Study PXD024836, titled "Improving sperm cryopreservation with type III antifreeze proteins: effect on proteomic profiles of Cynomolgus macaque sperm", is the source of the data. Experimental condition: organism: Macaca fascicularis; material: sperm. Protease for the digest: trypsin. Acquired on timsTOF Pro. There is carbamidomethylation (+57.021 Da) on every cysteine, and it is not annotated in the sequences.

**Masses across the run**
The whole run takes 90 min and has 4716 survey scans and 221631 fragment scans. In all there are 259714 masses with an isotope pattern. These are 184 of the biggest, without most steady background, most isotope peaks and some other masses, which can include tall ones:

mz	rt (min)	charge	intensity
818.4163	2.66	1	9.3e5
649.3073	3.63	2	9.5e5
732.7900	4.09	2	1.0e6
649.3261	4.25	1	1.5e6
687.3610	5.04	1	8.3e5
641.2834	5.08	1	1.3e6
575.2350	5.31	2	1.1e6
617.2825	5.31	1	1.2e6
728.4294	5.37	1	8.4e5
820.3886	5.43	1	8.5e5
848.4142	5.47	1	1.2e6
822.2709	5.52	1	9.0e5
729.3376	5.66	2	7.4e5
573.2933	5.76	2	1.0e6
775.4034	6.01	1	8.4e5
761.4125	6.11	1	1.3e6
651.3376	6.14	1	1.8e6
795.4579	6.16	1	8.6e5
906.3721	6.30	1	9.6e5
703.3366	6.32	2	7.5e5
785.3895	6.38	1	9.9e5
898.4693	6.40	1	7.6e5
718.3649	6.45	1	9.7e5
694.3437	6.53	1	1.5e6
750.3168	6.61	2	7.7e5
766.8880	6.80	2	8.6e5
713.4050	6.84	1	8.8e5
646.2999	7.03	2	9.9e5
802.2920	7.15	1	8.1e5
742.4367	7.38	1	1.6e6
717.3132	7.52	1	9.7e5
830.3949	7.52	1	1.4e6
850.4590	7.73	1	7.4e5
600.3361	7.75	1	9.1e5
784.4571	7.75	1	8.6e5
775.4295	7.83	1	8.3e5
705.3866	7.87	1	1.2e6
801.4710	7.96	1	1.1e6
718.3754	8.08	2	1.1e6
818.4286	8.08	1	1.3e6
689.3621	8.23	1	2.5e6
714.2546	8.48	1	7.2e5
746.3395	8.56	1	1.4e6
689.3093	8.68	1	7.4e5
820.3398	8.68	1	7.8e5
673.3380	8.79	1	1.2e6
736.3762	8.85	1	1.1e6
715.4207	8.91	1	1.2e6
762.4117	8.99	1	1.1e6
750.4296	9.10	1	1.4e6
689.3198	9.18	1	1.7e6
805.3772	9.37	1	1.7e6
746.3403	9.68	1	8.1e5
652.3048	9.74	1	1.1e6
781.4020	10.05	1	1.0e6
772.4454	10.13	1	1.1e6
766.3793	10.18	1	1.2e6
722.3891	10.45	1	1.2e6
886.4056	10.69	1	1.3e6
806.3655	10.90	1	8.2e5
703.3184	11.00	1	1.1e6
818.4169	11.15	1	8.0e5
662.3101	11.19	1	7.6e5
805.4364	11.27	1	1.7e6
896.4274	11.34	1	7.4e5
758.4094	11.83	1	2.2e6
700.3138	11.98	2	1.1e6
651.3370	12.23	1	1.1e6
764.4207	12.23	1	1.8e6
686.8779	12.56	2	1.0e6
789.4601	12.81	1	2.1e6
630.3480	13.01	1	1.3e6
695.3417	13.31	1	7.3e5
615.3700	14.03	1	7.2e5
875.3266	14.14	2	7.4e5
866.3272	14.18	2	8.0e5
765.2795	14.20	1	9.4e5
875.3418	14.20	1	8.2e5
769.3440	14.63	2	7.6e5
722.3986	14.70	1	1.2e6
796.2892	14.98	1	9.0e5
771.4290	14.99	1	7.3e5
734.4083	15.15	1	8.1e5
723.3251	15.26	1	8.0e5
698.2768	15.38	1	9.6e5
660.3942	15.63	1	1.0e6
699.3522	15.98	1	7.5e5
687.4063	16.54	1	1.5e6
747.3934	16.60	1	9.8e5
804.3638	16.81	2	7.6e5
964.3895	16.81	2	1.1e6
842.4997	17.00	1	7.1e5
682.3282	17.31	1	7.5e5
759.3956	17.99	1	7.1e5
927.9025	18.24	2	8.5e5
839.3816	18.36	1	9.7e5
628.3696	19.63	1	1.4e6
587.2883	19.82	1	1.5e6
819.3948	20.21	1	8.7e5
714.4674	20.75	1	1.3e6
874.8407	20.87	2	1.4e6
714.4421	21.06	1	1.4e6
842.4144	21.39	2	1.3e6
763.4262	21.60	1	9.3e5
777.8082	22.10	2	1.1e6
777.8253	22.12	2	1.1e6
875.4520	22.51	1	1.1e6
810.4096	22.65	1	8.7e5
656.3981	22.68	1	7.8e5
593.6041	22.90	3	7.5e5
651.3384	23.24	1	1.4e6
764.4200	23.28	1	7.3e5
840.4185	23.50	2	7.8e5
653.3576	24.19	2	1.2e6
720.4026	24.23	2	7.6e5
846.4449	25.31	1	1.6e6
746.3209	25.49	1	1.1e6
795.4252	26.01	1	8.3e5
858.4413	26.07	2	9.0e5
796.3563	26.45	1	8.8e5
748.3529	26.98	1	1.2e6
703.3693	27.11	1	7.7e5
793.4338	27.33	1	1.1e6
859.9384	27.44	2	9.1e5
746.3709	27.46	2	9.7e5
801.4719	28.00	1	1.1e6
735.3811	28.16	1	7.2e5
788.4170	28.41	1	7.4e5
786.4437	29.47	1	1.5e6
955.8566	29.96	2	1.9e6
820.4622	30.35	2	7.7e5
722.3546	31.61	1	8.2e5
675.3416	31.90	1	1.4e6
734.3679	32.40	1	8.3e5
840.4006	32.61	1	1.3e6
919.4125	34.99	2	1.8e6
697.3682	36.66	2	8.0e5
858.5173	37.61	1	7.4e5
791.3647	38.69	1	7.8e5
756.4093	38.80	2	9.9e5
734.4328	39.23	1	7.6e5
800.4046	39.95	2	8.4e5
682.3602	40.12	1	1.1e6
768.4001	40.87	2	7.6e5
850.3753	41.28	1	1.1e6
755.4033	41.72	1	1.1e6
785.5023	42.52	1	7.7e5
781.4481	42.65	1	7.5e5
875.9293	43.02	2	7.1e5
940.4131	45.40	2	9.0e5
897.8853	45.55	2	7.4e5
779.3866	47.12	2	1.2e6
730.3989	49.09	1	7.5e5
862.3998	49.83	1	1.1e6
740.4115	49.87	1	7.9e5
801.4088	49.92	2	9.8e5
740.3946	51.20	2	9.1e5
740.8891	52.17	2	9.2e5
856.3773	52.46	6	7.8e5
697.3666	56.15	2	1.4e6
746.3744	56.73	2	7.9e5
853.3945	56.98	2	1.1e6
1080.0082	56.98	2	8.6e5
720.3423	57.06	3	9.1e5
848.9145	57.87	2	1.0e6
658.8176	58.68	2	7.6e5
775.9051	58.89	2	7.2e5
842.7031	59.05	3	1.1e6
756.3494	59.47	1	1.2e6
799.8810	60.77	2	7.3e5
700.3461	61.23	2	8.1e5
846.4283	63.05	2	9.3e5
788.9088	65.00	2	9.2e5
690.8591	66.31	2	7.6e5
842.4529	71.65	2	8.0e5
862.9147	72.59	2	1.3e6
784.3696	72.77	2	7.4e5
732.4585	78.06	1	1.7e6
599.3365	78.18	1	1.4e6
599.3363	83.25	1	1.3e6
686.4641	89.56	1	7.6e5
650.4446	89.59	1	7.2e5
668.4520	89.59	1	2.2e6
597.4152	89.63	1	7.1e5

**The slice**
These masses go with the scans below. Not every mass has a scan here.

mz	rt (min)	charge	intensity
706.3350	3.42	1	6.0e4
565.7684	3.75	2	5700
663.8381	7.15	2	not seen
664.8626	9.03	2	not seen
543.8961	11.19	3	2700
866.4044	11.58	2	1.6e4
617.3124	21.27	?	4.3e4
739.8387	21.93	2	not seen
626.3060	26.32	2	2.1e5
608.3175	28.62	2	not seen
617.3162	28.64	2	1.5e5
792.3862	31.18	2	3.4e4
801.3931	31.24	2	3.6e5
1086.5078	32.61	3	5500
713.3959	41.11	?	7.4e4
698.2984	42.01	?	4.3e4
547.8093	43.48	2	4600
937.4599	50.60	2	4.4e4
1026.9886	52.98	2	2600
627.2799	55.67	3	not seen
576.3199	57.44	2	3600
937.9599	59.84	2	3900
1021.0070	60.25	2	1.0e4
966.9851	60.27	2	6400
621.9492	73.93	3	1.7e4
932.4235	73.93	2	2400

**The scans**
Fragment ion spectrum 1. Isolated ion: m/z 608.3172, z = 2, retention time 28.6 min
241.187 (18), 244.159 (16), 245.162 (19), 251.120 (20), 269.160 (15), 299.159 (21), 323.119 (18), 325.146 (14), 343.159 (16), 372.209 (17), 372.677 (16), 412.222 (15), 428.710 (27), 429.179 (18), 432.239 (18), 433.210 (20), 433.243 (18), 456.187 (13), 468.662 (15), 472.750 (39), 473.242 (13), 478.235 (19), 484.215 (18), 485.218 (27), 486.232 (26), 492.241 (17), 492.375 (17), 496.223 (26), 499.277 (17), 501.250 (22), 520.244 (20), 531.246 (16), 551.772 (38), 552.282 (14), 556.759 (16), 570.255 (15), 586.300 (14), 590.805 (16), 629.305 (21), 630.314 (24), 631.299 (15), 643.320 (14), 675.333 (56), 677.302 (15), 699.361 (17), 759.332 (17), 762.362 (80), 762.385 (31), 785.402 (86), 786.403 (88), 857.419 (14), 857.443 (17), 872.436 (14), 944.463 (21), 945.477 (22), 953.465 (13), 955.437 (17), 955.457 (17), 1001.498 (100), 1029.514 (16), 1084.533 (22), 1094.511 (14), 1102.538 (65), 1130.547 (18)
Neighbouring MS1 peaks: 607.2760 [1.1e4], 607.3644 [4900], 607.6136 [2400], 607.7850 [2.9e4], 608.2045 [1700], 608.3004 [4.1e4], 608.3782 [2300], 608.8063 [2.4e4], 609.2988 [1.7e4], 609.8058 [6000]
Ions assigned:
y2: 244.159
y4: 432.239
y6: 675.333
y7: 762.362
y9: 944.463
y10: 1001.498
y10++: 501.250
y11: 1102.538
y11++: 551.772
y7-H2O++: 372.677
y8-H2O: 857.443
y10-H2O++: 492.241
y11-H2O: 1084.533
Best match: LTGS(-h2o)LSGWTSPK
Assignment confidence: 60%
Lower-ranked matches: LTGSLS(-h2o)GWTSPK, 5%; other, 35%
Localization is not certain.

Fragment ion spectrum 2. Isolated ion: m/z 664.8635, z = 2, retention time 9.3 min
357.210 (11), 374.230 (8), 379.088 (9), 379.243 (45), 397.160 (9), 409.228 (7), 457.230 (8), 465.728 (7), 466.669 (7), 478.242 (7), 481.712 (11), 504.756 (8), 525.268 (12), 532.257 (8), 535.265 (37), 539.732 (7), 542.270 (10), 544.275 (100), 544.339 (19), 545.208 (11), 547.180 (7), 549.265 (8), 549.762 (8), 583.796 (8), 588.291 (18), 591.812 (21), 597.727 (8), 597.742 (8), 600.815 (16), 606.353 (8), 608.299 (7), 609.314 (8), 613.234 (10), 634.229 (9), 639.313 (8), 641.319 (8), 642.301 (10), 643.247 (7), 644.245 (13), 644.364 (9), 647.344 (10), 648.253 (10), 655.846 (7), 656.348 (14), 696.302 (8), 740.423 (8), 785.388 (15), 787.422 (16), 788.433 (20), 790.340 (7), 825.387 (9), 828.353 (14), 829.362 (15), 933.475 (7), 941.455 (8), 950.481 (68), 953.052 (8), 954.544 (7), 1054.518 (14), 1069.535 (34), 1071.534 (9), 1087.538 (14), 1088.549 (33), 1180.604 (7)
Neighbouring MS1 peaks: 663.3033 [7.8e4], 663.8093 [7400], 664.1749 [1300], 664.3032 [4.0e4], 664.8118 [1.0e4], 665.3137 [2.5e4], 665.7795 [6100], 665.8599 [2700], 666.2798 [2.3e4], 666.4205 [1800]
Ions assigned:
y3: 374.230
y5: 544.339
y7: 787.422
y8: 950.481
y9: 1087.538
y9++: 544.275
y10++: 600.815
b3: 379.243
b5: 656.348
b6: 785.388
b8++: 478.242
b9: 1069.535
b9++: 535.265
b10++: 591.812
y3-NH3: 357.210
y8-NH3: 933.475
b4-NH3: 525.268
b5-NH3: 639.313
b7-NH3: 825.387
precursor-H2O++: 655.846
Best match: KLHYNEGLNIK
Assignment confidence: 99%
Lower-ranked matches: none found

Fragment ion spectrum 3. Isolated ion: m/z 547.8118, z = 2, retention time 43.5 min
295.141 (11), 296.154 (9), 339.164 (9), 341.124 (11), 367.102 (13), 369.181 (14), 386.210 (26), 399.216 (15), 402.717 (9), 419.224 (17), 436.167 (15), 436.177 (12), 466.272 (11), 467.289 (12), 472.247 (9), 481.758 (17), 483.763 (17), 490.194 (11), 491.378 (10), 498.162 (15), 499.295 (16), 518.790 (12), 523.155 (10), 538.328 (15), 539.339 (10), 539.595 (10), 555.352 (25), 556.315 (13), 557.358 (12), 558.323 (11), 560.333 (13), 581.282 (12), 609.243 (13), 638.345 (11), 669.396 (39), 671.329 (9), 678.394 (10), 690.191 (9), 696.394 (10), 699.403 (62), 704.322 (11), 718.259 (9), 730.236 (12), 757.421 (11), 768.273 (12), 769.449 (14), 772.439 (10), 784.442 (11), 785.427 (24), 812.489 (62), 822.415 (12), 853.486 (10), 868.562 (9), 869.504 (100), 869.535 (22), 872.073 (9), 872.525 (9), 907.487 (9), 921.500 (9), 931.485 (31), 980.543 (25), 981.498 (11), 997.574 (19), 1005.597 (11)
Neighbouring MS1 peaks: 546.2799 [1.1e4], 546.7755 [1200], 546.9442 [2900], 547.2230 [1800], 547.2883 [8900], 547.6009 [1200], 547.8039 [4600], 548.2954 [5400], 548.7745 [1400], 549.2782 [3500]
Ions assigned:
y5: 555.352
y7: 699.403
y8: 812.489
y9: 869.535
y10: 997.574
y10++: 499.295
y5-NH3: 538.328
y10-NH3: 980.543
Best match: PQGLGSPGLIR
Assignment confidence: 99%
Lower-ranked matches: none found

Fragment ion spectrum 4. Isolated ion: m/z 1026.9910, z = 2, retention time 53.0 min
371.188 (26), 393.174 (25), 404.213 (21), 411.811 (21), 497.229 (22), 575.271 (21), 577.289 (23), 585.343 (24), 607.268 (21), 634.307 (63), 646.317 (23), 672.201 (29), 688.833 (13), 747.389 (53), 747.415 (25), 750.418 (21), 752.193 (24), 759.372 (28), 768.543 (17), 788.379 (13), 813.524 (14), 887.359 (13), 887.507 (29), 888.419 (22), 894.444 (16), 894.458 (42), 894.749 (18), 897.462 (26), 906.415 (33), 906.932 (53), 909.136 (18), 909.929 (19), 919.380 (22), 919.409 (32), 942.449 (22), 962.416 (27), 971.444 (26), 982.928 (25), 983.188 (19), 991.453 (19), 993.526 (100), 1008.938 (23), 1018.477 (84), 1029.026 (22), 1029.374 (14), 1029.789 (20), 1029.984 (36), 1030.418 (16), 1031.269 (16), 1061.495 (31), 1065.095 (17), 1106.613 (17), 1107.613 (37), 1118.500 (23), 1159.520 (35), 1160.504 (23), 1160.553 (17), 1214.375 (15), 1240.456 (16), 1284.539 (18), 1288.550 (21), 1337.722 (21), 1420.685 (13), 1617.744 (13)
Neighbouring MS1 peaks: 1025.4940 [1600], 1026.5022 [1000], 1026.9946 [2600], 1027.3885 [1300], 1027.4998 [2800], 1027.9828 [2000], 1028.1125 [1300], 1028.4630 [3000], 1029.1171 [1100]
Ions assigned:
y6: 634.307
y7: 747.389
y8: 894.458
y9: 993.526
y10: 1106.613
y16++: 906.415
b3: 371.188
b10: 1159.520
precursor-NH3++: 1018.477
Best match: LQEGCEETLVFIETGTAR
Assignment confidence: 90%
Lower-ranked matches: none found

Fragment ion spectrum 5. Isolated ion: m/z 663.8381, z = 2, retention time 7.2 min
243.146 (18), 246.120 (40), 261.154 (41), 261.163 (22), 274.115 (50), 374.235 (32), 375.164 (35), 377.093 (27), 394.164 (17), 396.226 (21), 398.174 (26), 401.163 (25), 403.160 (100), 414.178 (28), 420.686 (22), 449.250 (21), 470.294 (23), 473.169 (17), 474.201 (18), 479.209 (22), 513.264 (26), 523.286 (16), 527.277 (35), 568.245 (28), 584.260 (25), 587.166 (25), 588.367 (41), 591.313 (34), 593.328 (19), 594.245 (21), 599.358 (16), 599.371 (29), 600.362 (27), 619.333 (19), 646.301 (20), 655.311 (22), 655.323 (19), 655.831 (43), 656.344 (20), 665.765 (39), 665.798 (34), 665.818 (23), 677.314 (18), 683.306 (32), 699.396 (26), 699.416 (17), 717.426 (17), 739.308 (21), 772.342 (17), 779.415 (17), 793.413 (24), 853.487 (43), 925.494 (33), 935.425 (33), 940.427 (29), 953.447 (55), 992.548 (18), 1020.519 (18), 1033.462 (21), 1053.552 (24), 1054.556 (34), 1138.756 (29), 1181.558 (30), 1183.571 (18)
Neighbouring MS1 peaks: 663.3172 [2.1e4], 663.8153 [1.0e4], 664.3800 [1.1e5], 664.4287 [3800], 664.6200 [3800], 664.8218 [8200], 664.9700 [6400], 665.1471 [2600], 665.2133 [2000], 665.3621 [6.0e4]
Ions assigned:
y2: 261.154
y3: 374.235
y5: 588.367
y7: 853.487
y9: 1053.552
y9++: 527.277
b2: 274.115
b3: 403.160
b4: 474.201
b6: 739.308
b7++: 420.686
b8: 953.447
y2-H2O: 243.146
y4-NH3: 470.294
y6-NH3: 699.396
b8-H2O: 935.425
a3: 375.164
precursor-NH3++: 655.323
Best match: CLEAHQTLLNK
Assignment confidence: 99%
Lower-ranked matches: none found

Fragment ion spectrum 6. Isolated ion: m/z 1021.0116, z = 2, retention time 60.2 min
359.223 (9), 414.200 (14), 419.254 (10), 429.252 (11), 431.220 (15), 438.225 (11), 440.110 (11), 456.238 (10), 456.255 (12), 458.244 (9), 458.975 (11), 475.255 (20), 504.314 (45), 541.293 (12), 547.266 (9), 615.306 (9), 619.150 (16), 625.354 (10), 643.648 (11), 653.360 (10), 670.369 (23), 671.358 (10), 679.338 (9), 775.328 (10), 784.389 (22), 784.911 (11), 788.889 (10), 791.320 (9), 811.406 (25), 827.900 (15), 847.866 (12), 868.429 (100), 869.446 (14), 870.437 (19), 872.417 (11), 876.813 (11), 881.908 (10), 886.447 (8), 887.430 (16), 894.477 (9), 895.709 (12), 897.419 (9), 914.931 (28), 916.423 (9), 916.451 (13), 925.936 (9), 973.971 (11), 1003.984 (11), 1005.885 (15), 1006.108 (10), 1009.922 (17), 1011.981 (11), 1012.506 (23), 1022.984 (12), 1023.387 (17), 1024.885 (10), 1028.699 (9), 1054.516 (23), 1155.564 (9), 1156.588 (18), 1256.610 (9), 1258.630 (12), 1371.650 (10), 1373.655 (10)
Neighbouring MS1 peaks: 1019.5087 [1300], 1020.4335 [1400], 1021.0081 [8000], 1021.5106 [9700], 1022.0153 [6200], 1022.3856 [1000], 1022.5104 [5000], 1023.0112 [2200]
Ions assigned:
y4: 504.314
y6: 811.406
y7: 868.429
y9: 1054.516
y10: 1155.564
y11: 1256.610
y12: 1371.650
y14++: 784.389
y15++: 827.900
y17++: 914.931
b7: 670.369
b9: 886.447
b5-H2O: 456.238
precursor-NH3++: 1012.506
Best match: VLSSSPVDTTSVGFCPIFK
Assignment confidence: 99%
Lower-ranked matches: none found

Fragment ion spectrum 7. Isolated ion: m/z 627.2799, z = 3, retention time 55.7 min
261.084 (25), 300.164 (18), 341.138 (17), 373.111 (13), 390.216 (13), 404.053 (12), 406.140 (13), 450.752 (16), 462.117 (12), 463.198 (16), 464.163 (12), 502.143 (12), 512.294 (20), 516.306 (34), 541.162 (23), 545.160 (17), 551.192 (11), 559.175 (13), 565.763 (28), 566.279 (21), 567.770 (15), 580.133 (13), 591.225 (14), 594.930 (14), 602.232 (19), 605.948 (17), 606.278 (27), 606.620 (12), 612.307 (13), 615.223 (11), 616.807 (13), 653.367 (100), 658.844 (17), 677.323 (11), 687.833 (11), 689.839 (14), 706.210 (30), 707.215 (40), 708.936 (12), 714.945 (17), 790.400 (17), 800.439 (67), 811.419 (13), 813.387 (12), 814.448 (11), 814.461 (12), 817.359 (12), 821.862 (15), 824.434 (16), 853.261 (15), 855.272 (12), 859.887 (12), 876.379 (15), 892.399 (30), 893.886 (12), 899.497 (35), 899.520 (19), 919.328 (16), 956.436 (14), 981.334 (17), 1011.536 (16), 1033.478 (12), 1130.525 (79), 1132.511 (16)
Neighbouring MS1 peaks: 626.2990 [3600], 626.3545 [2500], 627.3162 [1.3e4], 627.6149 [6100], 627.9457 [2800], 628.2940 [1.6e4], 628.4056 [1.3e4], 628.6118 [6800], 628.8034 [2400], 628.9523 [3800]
Ions assigned:
y4: 516.306
y5: 653.367
y6: 800.439
y7: 899.520
y11++: 689.839
y14+++: 594.930
b3: 373.111
b5: 559.175
b6: 706.210
b7: 853.261
b8: 981.334
b5-H2O: 541.162
precursor-CH4SO+++: 605.948
precursor-CH4SO+++ 13C: 606.278
Best match: PCDEGM(ox)FQVFHDLLR
Assignment confidence: 99%
Lower-ranked matches: none found

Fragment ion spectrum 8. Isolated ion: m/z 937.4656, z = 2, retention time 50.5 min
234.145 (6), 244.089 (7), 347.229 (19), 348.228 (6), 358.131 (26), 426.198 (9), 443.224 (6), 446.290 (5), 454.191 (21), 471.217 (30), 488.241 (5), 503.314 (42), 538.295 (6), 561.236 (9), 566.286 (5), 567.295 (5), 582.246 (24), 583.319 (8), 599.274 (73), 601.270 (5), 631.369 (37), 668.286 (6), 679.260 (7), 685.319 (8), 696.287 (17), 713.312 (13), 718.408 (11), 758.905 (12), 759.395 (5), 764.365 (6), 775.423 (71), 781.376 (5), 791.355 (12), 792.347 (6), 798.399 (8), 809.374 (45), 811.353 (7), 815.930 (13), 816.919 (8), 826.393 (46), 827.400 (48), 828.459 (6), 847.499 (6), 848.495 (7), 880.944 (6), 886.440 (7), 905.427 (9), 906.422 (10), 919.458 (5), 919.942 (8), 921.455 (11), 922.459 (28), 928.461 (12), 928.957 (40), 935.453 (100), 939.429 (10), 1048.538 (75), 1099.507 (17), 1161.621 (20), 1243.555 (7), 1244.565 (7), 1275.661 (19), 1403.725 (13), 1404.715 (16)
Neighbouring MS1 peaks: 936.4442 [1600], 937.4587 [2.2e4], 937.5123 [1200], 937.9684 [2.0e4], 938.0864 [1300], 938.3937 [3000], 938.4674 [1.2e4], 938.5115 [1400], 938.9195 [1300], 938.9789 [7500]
Ions assigned:
y2: 234.145
y3: 347.229
y4: 446.290
y5: 503.314
y7: 631.369
y8: 718.408
y9: 775.423
y10: 935.453
y11: 1048.538
y12: 1161.621
y13: 1275.661
y14: 1403.725
y15++: 758.905
y16++: 815.930
b2: 244.089
b3: 358.131
b4: 471.217
b5: 599.274
b6: 713.312
b7: 826.393
b9: 1099.507
b11: 1243.555
b4-NH3: 454.191
b5-NH3: 582.246
b6-NH3: 696.287
b7-NH3: 809.374
b8-H2O: 921.455
b8-NH3: 922.459
a4: 443.224
a6: 685.319
a7: 798.399
precursor-H2O++: 928.461
precursor-NH3++: 928.957
b7 13C: 827.400
b11 13C: 1244.565
Best match: NENLQNLLCGSGAGVISK
Assignment confidence: 99%
Lower-ranked matches: none found

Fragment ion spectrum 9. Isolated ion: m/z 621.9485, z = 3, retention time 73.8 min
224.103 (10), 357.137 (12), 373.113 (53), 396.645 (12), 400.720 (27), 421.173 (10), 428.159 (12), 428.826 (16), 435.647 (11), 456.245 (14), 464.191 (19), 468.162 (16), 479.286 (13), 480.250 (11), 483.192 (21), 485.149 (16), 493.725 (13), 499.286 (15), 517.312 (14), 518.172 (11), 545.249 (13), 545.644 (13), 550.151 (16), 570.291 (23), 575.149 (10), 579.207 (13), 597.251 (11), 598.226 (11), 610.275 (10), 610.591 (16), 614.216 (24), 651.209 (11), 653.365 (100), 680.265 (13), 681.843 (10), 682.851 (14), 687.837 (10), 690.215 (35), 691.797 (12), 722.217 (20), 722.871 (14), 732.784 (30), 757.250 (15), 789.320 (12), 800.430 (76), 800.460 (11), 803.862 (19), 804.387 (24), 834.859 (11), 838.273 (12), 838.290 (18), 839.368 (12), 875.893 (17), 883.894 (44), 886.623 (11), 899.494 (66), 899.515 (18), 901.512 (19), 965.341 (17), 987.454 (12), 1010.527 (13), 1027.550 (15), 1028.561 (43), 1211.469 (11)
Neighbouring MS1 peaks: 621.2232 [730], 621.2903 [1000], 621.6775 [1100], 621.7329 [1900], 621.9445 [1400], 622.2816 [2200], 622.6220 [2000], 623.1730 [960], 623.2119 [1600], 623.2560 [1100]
Relative to scan 7, this peptide measures about 15.99 Da lighter. Recurring here: scan 7's b3, y5 and y6. Shifted by that mass, divided by the ion's charge: that scan's b6 to 690.215, b8 to 965.341, y11++ to 681.843.
Ions assigned:
y5: 653.365
y6: 800.430
y6++: 400.720
y7: 899.494
y8: 1027.550
y11++: 681.843
y14++: 883.894
b3: 373.113
b6: 690.215
b8: 965.341
b10: 1211.469
y4-NH3: 499.286
y8-NH3: 1010.527
int(GMFQ): 464.191
Best match: PCDEGMFQVFHDLLR
Assignment confidence: 99%
Lower-ranked matches: none found

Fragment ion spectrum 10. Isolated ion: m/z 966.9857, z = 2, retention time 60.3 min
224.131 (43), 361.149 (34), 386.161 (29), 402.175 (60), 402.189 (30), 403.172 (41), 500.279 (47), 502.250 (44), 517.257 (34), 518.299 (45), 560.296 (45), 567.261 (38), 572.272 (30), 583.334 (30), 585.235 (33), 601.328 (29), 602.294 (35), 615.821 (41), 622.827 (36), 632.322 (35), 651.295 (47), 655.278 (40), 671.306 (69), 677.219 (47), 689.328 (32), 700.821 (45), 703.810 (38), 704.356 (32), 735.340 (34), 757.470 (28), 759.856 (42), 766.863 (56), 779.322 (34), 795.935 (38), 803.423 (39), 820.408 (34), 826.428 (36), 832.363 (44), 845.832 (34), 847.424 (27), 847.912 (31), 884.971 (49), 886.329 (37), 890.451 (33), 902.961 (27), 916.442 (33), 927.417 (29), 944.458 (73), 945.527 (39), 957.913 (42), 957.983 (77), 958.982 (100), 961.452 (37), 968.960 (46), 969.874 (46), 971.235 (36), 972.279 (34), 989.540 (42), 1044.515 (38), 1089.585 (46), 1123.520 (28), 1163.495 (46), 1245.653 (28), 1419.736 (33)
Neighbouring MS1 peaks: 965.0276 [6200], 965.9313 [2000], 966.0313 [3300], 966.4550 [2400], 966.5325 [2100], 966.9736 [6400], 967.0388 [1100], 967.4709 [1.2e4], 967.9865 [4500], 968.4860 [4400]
Ions assigned:
y4: 518.299
y8: 989.540
y11++: 622.827
y16++: 902.961
b3: 402.175
b5: 602.294
b6: 689.328
b9: 944.458
y4-H2O: 500.279
b6-H2O: 671.306
b9-NH3: 927.417
precursor-H2O++: 957.983
Best match: QLCLSSPSAVSVWTIER
Assignment confidence: 90%
Lower-ranked matches: none found

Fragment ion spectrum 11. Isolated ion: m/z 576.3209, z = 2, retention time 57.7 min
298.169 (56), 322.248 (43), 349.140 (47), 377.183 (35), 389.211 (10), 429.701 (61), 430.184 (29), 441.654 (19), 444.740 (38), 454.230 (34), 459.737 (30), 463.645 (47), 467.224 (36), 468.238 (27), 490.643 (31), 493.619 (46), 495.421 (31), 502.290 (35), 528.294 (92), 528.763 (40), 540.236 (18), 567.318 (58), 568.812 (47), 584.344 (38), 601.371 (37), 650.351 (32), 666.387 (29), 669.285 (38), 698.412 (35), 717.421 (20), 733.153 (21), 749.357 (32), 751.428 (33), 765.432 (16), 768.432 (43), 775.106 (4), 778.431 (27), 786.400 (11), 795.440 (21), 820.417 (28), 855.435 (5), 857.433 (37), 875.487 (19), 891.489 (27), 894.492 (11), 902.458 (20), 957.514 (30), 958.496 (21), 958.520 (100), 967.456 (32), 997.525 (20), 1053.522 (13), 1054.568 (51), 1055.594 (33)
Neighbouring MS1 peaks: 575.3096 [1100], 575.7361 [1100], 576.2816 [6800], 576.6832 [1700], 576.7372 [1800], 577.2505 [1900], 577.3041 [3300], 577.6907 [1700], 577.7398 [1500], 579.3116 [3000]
Ions assigned:
y4: 389.211
y5: 502.290
y6: 601.371
y7: 698.412
y10: 957.514
y11: 1054.568
b5: 454.230
b7: 650.351
b9: 891.489
y6-NH3: 584.344
y8-NH3: 768.432
precursor-H2O++: 567.318
Best match: PPATSPVLQGGK
Assignment confidence: 99%
Lower-ranked matches: none found

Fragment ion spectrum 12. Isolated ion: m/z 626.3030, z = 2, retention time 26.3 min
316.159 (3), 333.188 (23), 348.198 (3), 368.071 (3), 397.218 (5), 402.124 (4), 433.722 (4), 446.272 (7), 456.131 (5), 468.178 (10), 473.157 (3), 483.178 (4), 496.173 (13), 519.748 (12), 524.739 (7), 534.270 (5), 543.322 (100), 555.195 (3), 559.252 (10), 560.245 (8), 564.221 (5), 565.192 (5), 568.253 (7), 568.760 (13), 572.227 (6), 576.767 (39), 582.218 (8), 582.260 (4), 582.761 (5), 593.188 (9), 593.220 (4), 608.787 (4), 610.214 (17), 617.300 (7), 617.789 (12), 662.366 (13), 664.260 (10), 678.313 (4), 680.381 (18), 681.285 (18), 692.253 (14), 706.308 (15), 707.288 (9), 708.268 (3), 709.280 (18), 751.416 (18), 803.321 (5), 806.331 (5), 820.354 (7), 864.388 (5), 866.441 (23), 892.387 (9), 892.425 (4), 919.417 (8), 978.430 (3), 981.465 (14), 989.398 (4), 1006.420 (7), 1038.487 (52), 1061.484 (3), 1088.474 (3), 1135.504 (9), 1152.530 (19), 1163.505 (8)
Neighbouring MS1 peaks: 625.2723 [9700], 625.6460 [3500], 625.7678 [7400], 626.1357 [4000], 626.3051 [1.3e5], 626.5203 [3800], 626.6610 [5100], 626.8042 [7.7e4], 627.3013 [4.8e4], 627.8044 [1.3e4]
Ions assigned:
y2: 333.188
y3: 446.272
y4: 543.322
y5: 680.381
y6: 751.416
y7: 866.441
y7++: 433.722
y8: 981.465
y9: 1038.487
y9++: 519.748
y10: 1152.530
y10++: 576.767
b6: 572.227
b7: 709.280
b8: 806.331
b9: 919.417
y2-NH3: 316.159
y10-NH3: 1135.504
y10-NH3++: 568.253
b5-H2O: 483.178
b6-NH3: 555.195
b7-NH3: 692.253
b10-NH3: 1088.474
a7: 681.285
precursor-H2O++: 617.300
precursor-NH3++: 617.789
int(HPL): 348.198
int(PLW): 397.218
Best match: VNGDDAHPLWK
Assignment confidence: 99%
Lower-ranked matches: none found

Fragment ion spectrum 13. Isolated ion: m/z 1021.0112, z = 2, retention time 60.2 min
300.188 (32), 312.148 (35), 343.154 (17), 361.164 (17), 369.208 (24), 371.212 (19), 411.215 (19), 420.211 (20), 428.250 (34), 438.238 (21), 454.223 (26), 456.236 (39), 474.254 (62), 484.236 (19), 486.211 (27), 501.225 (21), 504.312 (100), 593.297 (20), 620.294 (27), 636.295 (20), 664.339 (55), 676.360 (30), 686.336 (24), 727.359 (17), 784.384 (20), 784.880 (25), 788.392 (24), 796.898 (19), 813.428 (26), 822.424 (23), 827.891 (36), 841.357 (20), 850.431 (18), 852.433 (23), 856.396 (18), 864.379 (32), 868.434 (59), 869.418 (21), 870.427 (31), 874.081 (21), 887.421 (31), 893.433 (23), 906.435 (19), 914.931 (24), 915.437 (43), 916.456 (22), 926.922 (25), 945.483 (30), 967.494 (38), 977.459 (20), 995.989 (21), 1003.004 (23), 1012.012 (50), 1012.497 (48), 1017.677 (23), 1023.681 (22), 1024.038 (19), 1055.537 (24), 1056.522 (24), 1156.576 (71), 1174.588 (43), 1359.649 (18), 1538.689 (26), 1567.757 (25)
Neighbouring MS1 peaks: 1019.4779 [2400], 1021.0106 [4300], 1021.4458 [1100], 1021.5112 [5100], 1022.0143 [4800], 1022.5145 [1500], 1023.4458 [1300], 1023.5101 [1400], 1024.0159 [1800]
Same precursor as scan 6 and at about the same time. Shared peaks include scan 6's y4, y7, y14++, y15++ and y17++.
Ions assigned:
y4: 504.312
y5: 664.339
y7: 868.434
y8: 967.494
y14: 1567.757
y14++: 784.384
y15++: 827.891
y17++: 914.931
b3: 300.188
b5: 474.254
y11-NH3++: 620.294
b4-H2O: 369.208
b5-H2O: 456.236
b11-H2O: 1056.522
b14-H2O: 1359.649
precursor-H2O++: 1012.012
precursor-NH3++: 1012.497
y14++ 13C: 784.880
y17++ 13C: 915.437
Best match: VLSSSPVDTTSVGFCPIFK
Assignment confidence: 90%
Lower-ranked matches: none found

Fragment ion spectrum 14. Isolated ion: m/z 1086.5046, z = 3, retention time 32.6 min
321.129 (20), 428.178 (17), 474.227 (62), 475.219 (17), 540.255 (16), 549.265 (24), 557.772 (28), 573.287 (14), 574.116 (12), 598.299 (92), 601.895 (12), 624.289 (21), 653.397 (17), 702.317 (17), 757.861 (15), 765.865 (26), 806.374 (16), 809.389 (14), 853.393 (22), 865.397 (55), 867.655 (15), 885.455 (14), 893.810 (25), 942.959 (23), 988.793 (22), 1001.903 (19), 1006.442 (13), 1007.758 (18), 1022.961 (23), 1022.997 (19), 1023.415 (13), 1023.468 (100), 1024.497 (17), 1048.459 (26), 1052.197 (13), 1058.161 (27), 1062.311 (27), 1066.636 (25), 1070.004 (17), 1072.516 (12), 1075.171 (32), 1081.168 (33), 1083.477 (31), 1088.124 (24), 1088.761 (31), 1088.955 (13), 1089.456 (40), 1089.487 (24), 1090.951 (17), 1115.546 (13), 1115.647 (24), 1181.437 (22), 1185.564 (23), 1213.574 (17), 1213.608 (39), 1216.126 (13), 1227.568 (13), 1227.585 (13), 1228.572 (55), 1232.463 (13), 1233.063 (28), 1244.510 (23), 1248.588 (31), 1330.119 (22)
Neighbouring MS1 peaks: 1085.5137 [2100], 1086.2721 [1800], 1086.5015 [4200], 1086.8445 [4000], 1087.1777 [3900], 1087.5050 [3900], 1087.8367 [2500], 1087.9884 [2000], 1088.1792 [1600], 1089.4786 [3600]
Ions assigned:
y4: 474.227
y5: 573.287
y10: 1006.442
y12++: 624.289
y15++: 765.865
y16++: 809.389
y20++: 1022.961
y21++: 1072.516
b11++: 557.772
b12: 1213.608
b21++: 1070.004
b24++: 1227.585
b11-NH3++: 549.265
b12-H2O++: 598.299
Best match: RPSVQIDSGSSVPSDQSPSVQIDSGSSVPSDR
Assignment confidence: 90%
Lower-ranked matches: none found

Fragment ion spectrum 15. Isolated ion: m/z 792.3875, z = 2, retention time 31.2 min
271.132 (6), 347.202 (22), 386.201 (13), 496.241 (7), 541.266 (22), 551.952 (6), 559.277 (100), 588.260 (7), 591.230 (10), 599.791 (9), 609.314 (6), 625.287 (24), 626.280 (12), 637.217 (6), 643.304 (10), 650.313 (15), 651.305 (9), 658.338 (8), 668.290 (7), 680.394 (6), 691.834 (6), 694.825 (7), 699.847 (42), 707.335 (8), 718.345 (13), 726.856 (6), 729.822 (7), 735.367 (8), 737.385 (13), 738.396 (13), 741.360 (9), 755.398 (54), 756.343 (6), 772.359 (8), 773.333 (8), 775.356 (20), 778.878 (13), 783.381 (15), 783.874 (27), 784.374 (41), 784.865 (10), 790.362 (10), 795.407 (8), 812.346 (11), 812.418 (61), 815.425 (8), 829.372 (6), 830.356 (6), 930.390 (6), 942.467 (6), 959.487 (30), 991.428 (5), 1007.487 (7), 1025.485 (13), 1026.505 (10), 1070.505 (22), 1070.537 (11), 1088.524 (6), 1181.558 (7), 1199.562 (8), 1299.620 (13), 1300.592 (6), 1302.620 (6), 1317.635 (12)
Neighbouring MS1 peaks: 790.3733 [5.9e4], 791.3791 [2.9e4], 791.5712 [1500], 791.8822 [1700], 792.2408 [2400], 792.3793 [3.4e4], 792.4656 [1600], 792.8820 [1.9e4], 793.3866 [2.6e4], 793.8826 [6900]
Ions assigned:
y3: 347.202
y5: 559.277
y6: 658.338
y7: 755.398
y8: 812.418
y9: 959.487
y10: 1070.505
y11++: 599.791
y12: 1299.620
y12++: 650.313
y13++: 699.847
y14++: 735.367
b4: 386.201
b6: 625.287
b7: 772.359
b8: 829.372
b10: 1025.485
y5-H2O: 541.266
y7-H2O: 737.385
y9-NH3: 942.467
y11-NH3: 1181.558
y14-NH3++: 726.856
b5-H2O: 496.241
b8-NH3: 812.346
b10-H2O: 1007.487
precursor-H2O++: 783.381
precursor-NH3++: 783.874
precursor-NH3++ 13C: 784.374
Best match: NAVTQE(-h2o)FGPVPDTAR
Assignment confidence: 80%
Lower-ranked matches: NAVT(-h2o)QEFGPVPDTAR, 10%; other, 10%
Localization is not certain.

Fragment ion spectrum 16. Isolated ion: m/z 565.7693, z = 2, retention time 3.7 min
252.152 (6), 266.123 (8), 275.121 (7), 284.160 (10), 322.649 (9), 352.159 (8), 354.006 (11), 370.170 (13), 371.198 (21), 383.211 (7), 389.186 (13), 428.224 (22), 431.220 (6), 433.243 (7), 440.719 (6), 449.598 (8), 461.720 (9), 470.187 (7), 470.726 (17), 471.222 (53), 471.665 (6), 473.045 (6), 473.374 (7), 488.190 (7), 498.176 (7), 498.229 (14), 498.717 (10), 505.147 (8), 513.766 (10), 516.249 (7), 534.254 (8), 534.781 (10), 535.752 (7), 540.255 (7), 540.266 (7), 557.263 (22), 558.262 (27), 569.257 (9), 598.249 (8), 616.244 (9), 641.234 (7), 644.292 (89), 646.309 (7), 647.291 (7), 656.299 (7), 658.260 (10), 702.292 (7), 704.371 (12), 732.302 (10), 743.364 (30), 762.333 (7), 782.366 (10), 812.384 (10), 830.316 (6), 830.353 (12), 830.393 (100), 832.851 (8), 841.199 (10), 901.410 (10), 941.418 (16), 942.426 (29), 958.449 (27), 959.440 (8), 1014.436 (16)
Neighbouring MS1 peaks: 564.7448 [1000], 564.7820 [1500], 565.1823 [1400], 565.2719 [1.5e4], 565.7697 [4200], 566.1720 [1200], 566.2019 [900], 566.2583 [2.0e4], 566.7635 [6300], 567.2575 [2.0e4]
Ions assigned:
y3: 371.198
y4: 428.224
y5: 557.263
y6: 644.292
y6++: 322.649
y7: 743.364
y8: 830.393
y9: 958.449
y8-H2O: 812.384
y9-NH3: 941.418
y9-H2O++: 470.726
y9-NH3++: 471.222
b4-H2O: 370.170
b9-NH3: 830.353
Best match: TAQSVSEGSHK
Assignment confidence: 99%
Lower-ranked matches: none found

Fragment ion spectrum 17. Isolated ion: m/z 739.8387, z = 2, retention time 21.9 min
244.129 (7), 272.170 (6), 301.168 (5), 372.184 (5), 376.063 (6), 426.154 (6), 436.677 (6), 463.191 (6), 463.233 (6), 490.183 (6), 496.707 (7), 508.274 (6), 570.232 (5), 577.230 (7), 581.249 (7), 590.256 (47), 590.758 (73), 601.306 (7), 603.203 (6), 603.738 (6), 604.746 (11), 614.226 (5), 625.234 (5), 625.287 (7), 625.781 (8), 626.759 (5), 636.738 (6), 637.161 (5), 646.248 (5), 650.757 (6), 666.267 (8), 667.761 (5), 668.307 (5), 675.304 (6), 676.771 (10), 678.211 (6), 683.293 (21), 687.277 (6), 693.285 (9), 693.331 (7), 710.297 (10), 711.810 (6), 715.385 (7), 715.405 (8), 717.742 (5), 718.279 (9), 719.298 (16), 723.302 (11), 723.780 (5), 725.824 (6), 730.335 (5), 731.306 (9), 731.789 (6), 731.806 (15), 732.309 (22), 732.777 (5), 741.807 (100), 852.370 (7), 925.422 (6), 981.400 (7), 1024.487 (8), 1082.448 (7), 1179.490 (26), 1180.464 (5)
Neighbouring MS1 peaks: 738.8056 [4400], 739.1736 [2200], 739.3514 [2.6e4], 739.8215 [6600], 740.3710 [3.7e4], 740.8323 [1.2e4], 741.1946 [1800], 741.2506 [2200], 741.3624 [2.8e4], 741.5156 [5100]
Ions assigned:
y4: 463.233
y7: 852.370
y8: 981.400
y9: 1082.448
y10: 1179.490
y10++: 590.256
y11++: 683.293
y6-NH3: 675.304
y10-H2O++: 581.249
a2: 272.170
Best match: IWPTECQTGQMK
Assignment confidence: 99%
Lower-ranked matches: none found

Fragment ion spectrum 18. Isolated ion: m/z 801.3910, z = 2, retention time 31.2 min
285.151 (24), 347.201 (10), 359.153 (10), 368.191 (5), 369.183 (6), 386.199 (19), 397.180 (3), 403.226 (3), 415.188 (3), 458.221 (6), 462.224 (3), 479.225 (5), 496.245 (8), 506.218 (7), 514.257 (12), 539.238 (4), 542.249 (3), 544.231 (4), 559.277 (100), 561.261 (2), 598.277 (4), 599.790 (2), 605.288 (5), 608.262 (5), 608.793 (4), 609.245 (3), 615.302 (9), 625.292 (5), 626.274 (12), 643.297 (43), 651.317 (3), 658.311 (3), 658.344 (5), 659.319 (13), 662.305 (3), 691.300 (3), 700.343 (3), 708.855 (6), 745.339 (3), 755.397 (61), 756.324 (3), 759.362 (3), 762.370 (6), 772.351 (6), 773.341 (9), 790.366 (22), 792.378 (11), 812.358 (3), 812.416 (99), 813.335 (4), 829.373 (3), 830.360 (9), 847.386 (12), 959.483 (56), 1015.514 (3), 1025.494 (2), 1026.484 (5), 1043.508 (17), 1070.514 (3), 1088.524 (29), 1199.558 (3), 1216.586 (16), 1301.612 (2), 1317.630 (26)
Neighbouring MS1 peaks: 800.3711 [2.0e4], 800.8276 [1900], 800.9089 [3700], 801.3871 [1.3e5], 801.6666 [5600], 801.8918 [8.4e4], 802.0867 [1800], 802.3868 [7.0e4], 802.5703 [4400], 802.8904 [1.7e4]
Ions assigned:
y3: 347.201
y4: 462.224
y5: 559.277
y6: 658.344
y7: 755.397
y8: 812.416
y9: 959.483
y10: 1088.524
y11: 1216.586
y11++: 608.793
y12: 1317.630
y12++: 659.319
y13++: 708.855
b3: 285.151
b4: 386.199
b5: 514.257
b6: 643.297
b7: 790.366
b8: 847.386
b10: 1043.508
y5-NH3: 542.249
y10-H2O: 1070.514
y11-NH3: 1199.558
y11-H2O++: 599.790
y13-NH3++: 700.343
b4-H2O: 368.191
b5-H2O: 496.245
b6-H2O: 625.292
b6-NH3: 626.274
b7-H2O: 772.351
b7-NH3: 773.341
b8-H2O: 829.373
b8-NH3: 830.360
b10-H2O: 1025.494
b10-NH3: 1026.484
a6: 615.302
a7: 762.370
a10: 1015.514
precursor-H2O++: 792.378
int(TQE): 359.153
int(VTQE): 458.221
int(TQEF): 506.218
Best match: NAVTQEFGPVPDTAR
Assignment confidence: 99%
Lower-ranked matches: none found

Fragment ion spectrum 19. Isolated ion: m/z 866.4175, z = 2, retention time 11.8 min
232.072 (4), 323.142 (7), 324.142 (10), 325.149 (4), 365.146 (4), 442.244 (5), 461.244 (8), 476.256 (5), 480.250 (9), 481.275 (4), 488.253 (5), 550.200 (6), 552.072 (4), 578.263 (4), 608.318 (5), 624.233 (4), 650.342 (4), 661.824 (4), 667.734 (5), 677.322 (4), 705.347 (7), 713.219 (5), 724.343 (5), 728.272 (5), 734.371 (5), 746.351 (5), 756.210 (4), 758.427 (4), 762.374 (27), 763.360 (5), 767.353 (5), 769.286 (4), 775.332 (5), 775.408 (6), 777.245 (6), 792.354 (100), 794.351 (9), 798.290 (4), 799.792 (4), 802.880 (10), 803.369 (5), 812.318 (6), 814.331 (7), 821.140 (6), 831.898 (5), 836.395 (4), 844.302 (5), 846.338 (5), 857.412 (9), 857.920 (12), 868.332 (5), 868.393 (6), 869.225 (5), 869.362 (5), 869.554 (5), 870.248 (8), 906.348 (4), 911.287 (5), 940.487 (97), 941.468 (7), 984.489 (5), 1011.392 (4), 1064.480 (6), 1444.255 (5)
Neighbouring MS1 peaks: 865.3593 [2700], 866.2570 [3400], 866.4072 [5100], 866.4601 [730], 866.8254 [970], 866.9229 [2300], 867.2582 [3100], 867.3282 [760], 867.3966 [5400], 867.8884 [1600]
Ions assigned: none made
Best match: no confident match

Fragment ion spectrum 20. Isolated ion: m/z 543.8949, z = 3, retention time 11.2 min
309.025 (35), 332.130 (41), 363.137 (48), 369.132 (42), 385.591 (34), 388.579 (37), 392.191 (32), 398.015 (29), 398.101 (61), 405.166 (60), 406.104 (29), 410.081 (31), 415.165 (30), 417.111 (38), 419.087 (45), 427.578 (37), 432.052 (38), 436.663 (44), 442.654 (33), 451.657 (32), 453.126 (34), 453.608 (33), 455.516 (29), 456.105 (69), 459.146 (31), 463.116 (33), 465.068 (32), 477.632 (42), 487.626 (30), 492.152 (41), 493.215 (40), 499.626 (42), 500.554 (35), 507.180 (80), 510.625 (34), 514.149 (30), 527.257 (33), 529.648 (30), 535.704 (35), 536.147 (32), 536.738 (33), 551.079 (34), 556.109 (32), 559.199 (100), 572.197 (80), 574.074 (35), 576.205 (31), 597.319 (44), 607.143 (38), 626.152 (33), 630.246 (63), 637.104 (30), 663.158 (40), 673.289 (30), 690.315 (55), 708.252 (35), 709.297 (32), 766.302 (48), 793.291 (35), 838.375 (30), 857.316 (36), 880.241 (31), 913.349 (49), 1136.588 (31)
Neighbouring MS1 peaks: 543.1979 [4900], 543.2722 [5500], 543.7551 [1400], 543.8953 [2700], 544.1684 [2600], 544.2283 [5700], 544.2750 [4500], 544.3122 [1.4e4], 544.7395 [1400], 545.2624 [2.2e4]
Ions assigned:
y4: 527.257
y5: 690.315
y10++: 673.289
b4: 559.199
b5: 630.246
Best match: HFNCAYFYHNEK
Assignment confidence: 90%
Lower-ranked matches: none found

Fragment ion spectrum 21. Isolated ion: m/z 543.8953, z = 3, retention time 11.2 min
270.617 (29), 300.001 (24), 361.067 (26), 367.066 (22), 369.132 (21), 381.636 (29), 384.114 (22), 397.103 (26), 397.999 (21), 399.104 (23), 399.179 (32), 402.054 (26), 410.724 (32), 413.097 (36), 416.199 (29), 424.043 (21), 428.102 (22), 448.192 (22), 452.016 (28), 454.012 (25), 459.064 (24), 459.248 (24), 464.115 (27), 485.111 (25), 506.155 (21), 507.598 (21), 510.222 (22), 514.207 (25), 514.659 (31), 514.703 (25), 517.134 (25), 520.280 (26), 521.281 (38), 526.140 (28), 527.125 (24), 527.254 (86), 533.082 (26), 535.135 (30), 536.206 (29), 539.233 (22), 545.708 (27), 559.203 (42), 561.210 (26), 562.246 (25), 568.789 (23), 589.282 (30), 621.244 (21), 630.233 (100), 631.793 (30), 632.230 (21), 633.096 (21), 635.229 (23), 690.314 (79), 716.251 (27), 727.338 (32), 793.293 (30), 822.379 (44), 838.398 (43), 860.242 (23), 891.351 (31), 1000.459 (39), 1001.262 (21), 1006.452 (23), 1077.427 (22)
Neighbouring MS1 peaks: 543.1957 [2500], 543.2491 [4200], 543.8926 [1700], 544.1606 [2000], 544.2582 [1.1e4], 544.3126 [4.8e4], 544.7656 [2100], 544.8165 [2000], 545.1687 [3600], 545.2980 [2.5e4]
Same precursor as scan 20 and at about the same time. The peaks in common include that scan's b4, b5, y4 and y5.
Ions assigned:
y4: 527.254
y5: 690.314
y7: 1000.459
b3: 399.179
b4: 559.203
b5: 630.233
b6: 793.293
y4-NH3: 510.222
int(FYH): 448.192
Best match: HFNCAYFYHNEK
Assignment confidence: 90%
Lower-ranked matches: none found

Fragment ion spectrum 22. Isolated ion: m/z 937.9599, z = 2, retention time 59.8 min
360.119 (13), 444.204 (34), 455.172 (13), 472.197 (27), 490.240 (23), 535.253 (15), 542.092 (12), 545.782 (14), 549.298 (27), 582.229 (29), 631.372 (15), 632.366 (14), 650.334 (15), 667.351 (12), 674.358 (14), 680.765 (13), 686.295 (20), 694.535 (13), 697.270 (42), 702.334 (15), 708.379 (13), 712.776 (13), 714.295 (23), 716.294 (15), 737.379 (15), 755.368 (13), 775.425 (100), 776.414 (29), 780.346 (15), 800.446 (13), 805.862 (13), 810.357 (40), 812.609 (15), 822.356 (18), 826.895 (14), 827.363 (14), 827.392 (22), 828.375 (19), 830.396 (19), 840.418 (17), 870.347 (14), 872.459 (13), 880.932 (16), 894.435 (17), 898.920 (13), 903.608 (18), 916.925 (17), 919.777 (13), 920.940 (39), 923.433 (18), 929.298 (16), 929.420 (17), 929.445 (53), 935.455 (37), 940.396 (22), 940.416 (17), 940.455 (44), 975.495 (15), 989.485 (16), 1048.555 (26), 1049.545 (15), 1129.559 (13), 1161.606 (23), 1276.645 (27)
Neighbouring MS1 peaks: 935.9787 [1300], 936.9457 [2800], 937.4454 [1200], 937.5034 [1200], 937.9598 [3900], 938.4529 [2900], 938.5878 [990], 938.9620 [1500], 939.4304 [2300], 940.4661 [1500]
Ions assigned:
y7: 631.372
y9: 775.425
y10: 935.455
y11: 1048.555
y12: 1161.606
y17++: 880.932
b4: 472.197
b6: 714.295
b7: 827.392
b8: 940.455
b4-NH3: 455.172
b6-NH3: 697.270
b7-NH3: 810.357
b8-NH3: 923.433
a4: 444.204
precursor-NH3++: 929.445
Best match: NEN(deam)LQNLLCGSGAGVISK
Assignment confidence: 35%
Lower-ranked matches: N(deam)ENLQNLLCGSGAGVISK, 20%; NENLQN(deam)LLCGSGAGVISK, 10%; other, 35%
Localization is not certain.

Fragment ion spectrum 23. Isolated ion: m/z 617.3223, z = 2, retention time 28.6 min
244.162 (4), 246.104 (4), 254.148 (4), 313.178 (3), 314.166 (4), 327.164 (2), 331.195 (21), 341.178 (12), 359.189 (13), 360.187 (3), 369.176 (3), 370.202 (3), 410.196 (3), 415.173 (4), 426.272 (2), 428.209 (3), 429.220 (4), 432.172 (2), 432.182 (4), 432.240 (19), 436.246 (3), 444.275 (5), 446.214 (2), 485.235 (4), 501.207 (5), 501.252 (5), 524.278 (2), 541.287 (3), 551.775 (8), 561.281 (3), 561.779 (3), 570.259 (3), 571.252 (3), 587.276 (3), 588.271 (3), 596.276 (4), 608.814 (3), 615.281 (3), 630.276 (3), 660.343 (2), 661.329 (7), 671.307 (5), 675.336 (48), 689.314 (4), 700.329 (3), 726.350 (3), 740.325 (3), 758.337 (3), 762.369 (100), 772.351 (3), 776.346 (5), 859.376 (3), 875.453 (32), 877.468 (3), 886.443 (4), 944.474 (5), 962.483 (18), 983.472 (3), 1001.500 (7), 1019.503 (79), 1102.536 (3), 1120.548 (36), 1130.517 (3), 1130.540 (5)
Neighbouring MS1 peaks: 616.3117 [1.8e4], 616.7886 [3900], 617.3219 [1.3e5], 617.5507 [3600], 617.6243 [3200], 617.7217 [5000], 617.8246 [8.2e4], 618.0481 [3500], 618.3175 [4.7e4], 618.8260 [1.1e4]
Ions assigned:
y2: 244.162
y3: 331.195
y4: 432.240
y6: 675.336
y7: 762.369
y8: 875.453
y9: 962.483
y10: 1019.503
y11: 1120.548
b4: 359.189
y3-NH3: 314.166
y8-H2O++: 429.220
y9-H2O: 944.474
y10-H2O: 1001.500
y10-H2O++: 501.252
y11-H2O: 1102.536
y11-H2O++: 551.775
b3-H2O: 254.148
b4-H2O: 341.178
b6-H2O: 541.287
int(TGS): 246.104
int(SGWT): 432.182
Best match: LTGSLSGWTSPK
Assignment confidence: 99%
Lower-ranked matches: none found

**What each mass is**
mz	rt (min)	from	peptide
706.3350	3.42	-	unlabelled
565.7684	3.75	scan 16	TAQSVSEGSHK
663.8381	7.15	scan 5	CLEAHQTLLNK
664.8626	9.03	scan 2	KLHYNEGLNIK
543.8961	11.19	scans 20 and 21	HFNCAYFYHNEK
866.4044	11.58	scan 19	unlabelled
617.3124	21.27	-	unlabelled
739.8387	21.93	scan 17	IWPTECQTGQMK
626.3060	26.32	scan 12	VNGDDAHPLWK
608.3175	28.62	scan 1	LTGS(-h2o)LSGWTSPK (uncertain)
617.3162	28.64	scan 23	LTGSLSGWTSPK
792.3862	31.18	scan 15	NAVTQE(-h2o)FGPVPDTAR (site uncertain)
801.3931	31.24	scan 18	NAVTQEFGPVPDTAR
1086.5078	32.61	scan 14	RPSVQIDSGSSVPSDQSPSVQIDSGSSVPSDR
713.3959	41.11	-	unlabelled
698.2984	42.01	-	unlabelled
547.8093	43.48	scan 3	PQGLGSPGLIR
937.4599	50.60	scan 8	NENLQNLLCGSGAGVISK
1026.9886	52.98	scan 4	LQEGCEETLVFIETGTAR
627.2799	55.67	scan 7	PCDEGM(ox)FQVFHDLLR
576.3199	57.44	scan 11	PPATSPVLQGGK
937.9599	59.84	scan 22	NEN(deam)LQNLLCGSGAGVISK (only a guess)
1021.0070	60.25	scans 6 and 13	VLSSSPVDTTSVGFCPIFK
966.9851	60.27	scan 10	QLCLSSPSAVSVWTIER
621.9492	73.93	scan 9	PCDEGMFQVFHDLLR
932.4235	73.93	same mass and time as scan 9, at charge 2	PCDEGMFQVFHDLLR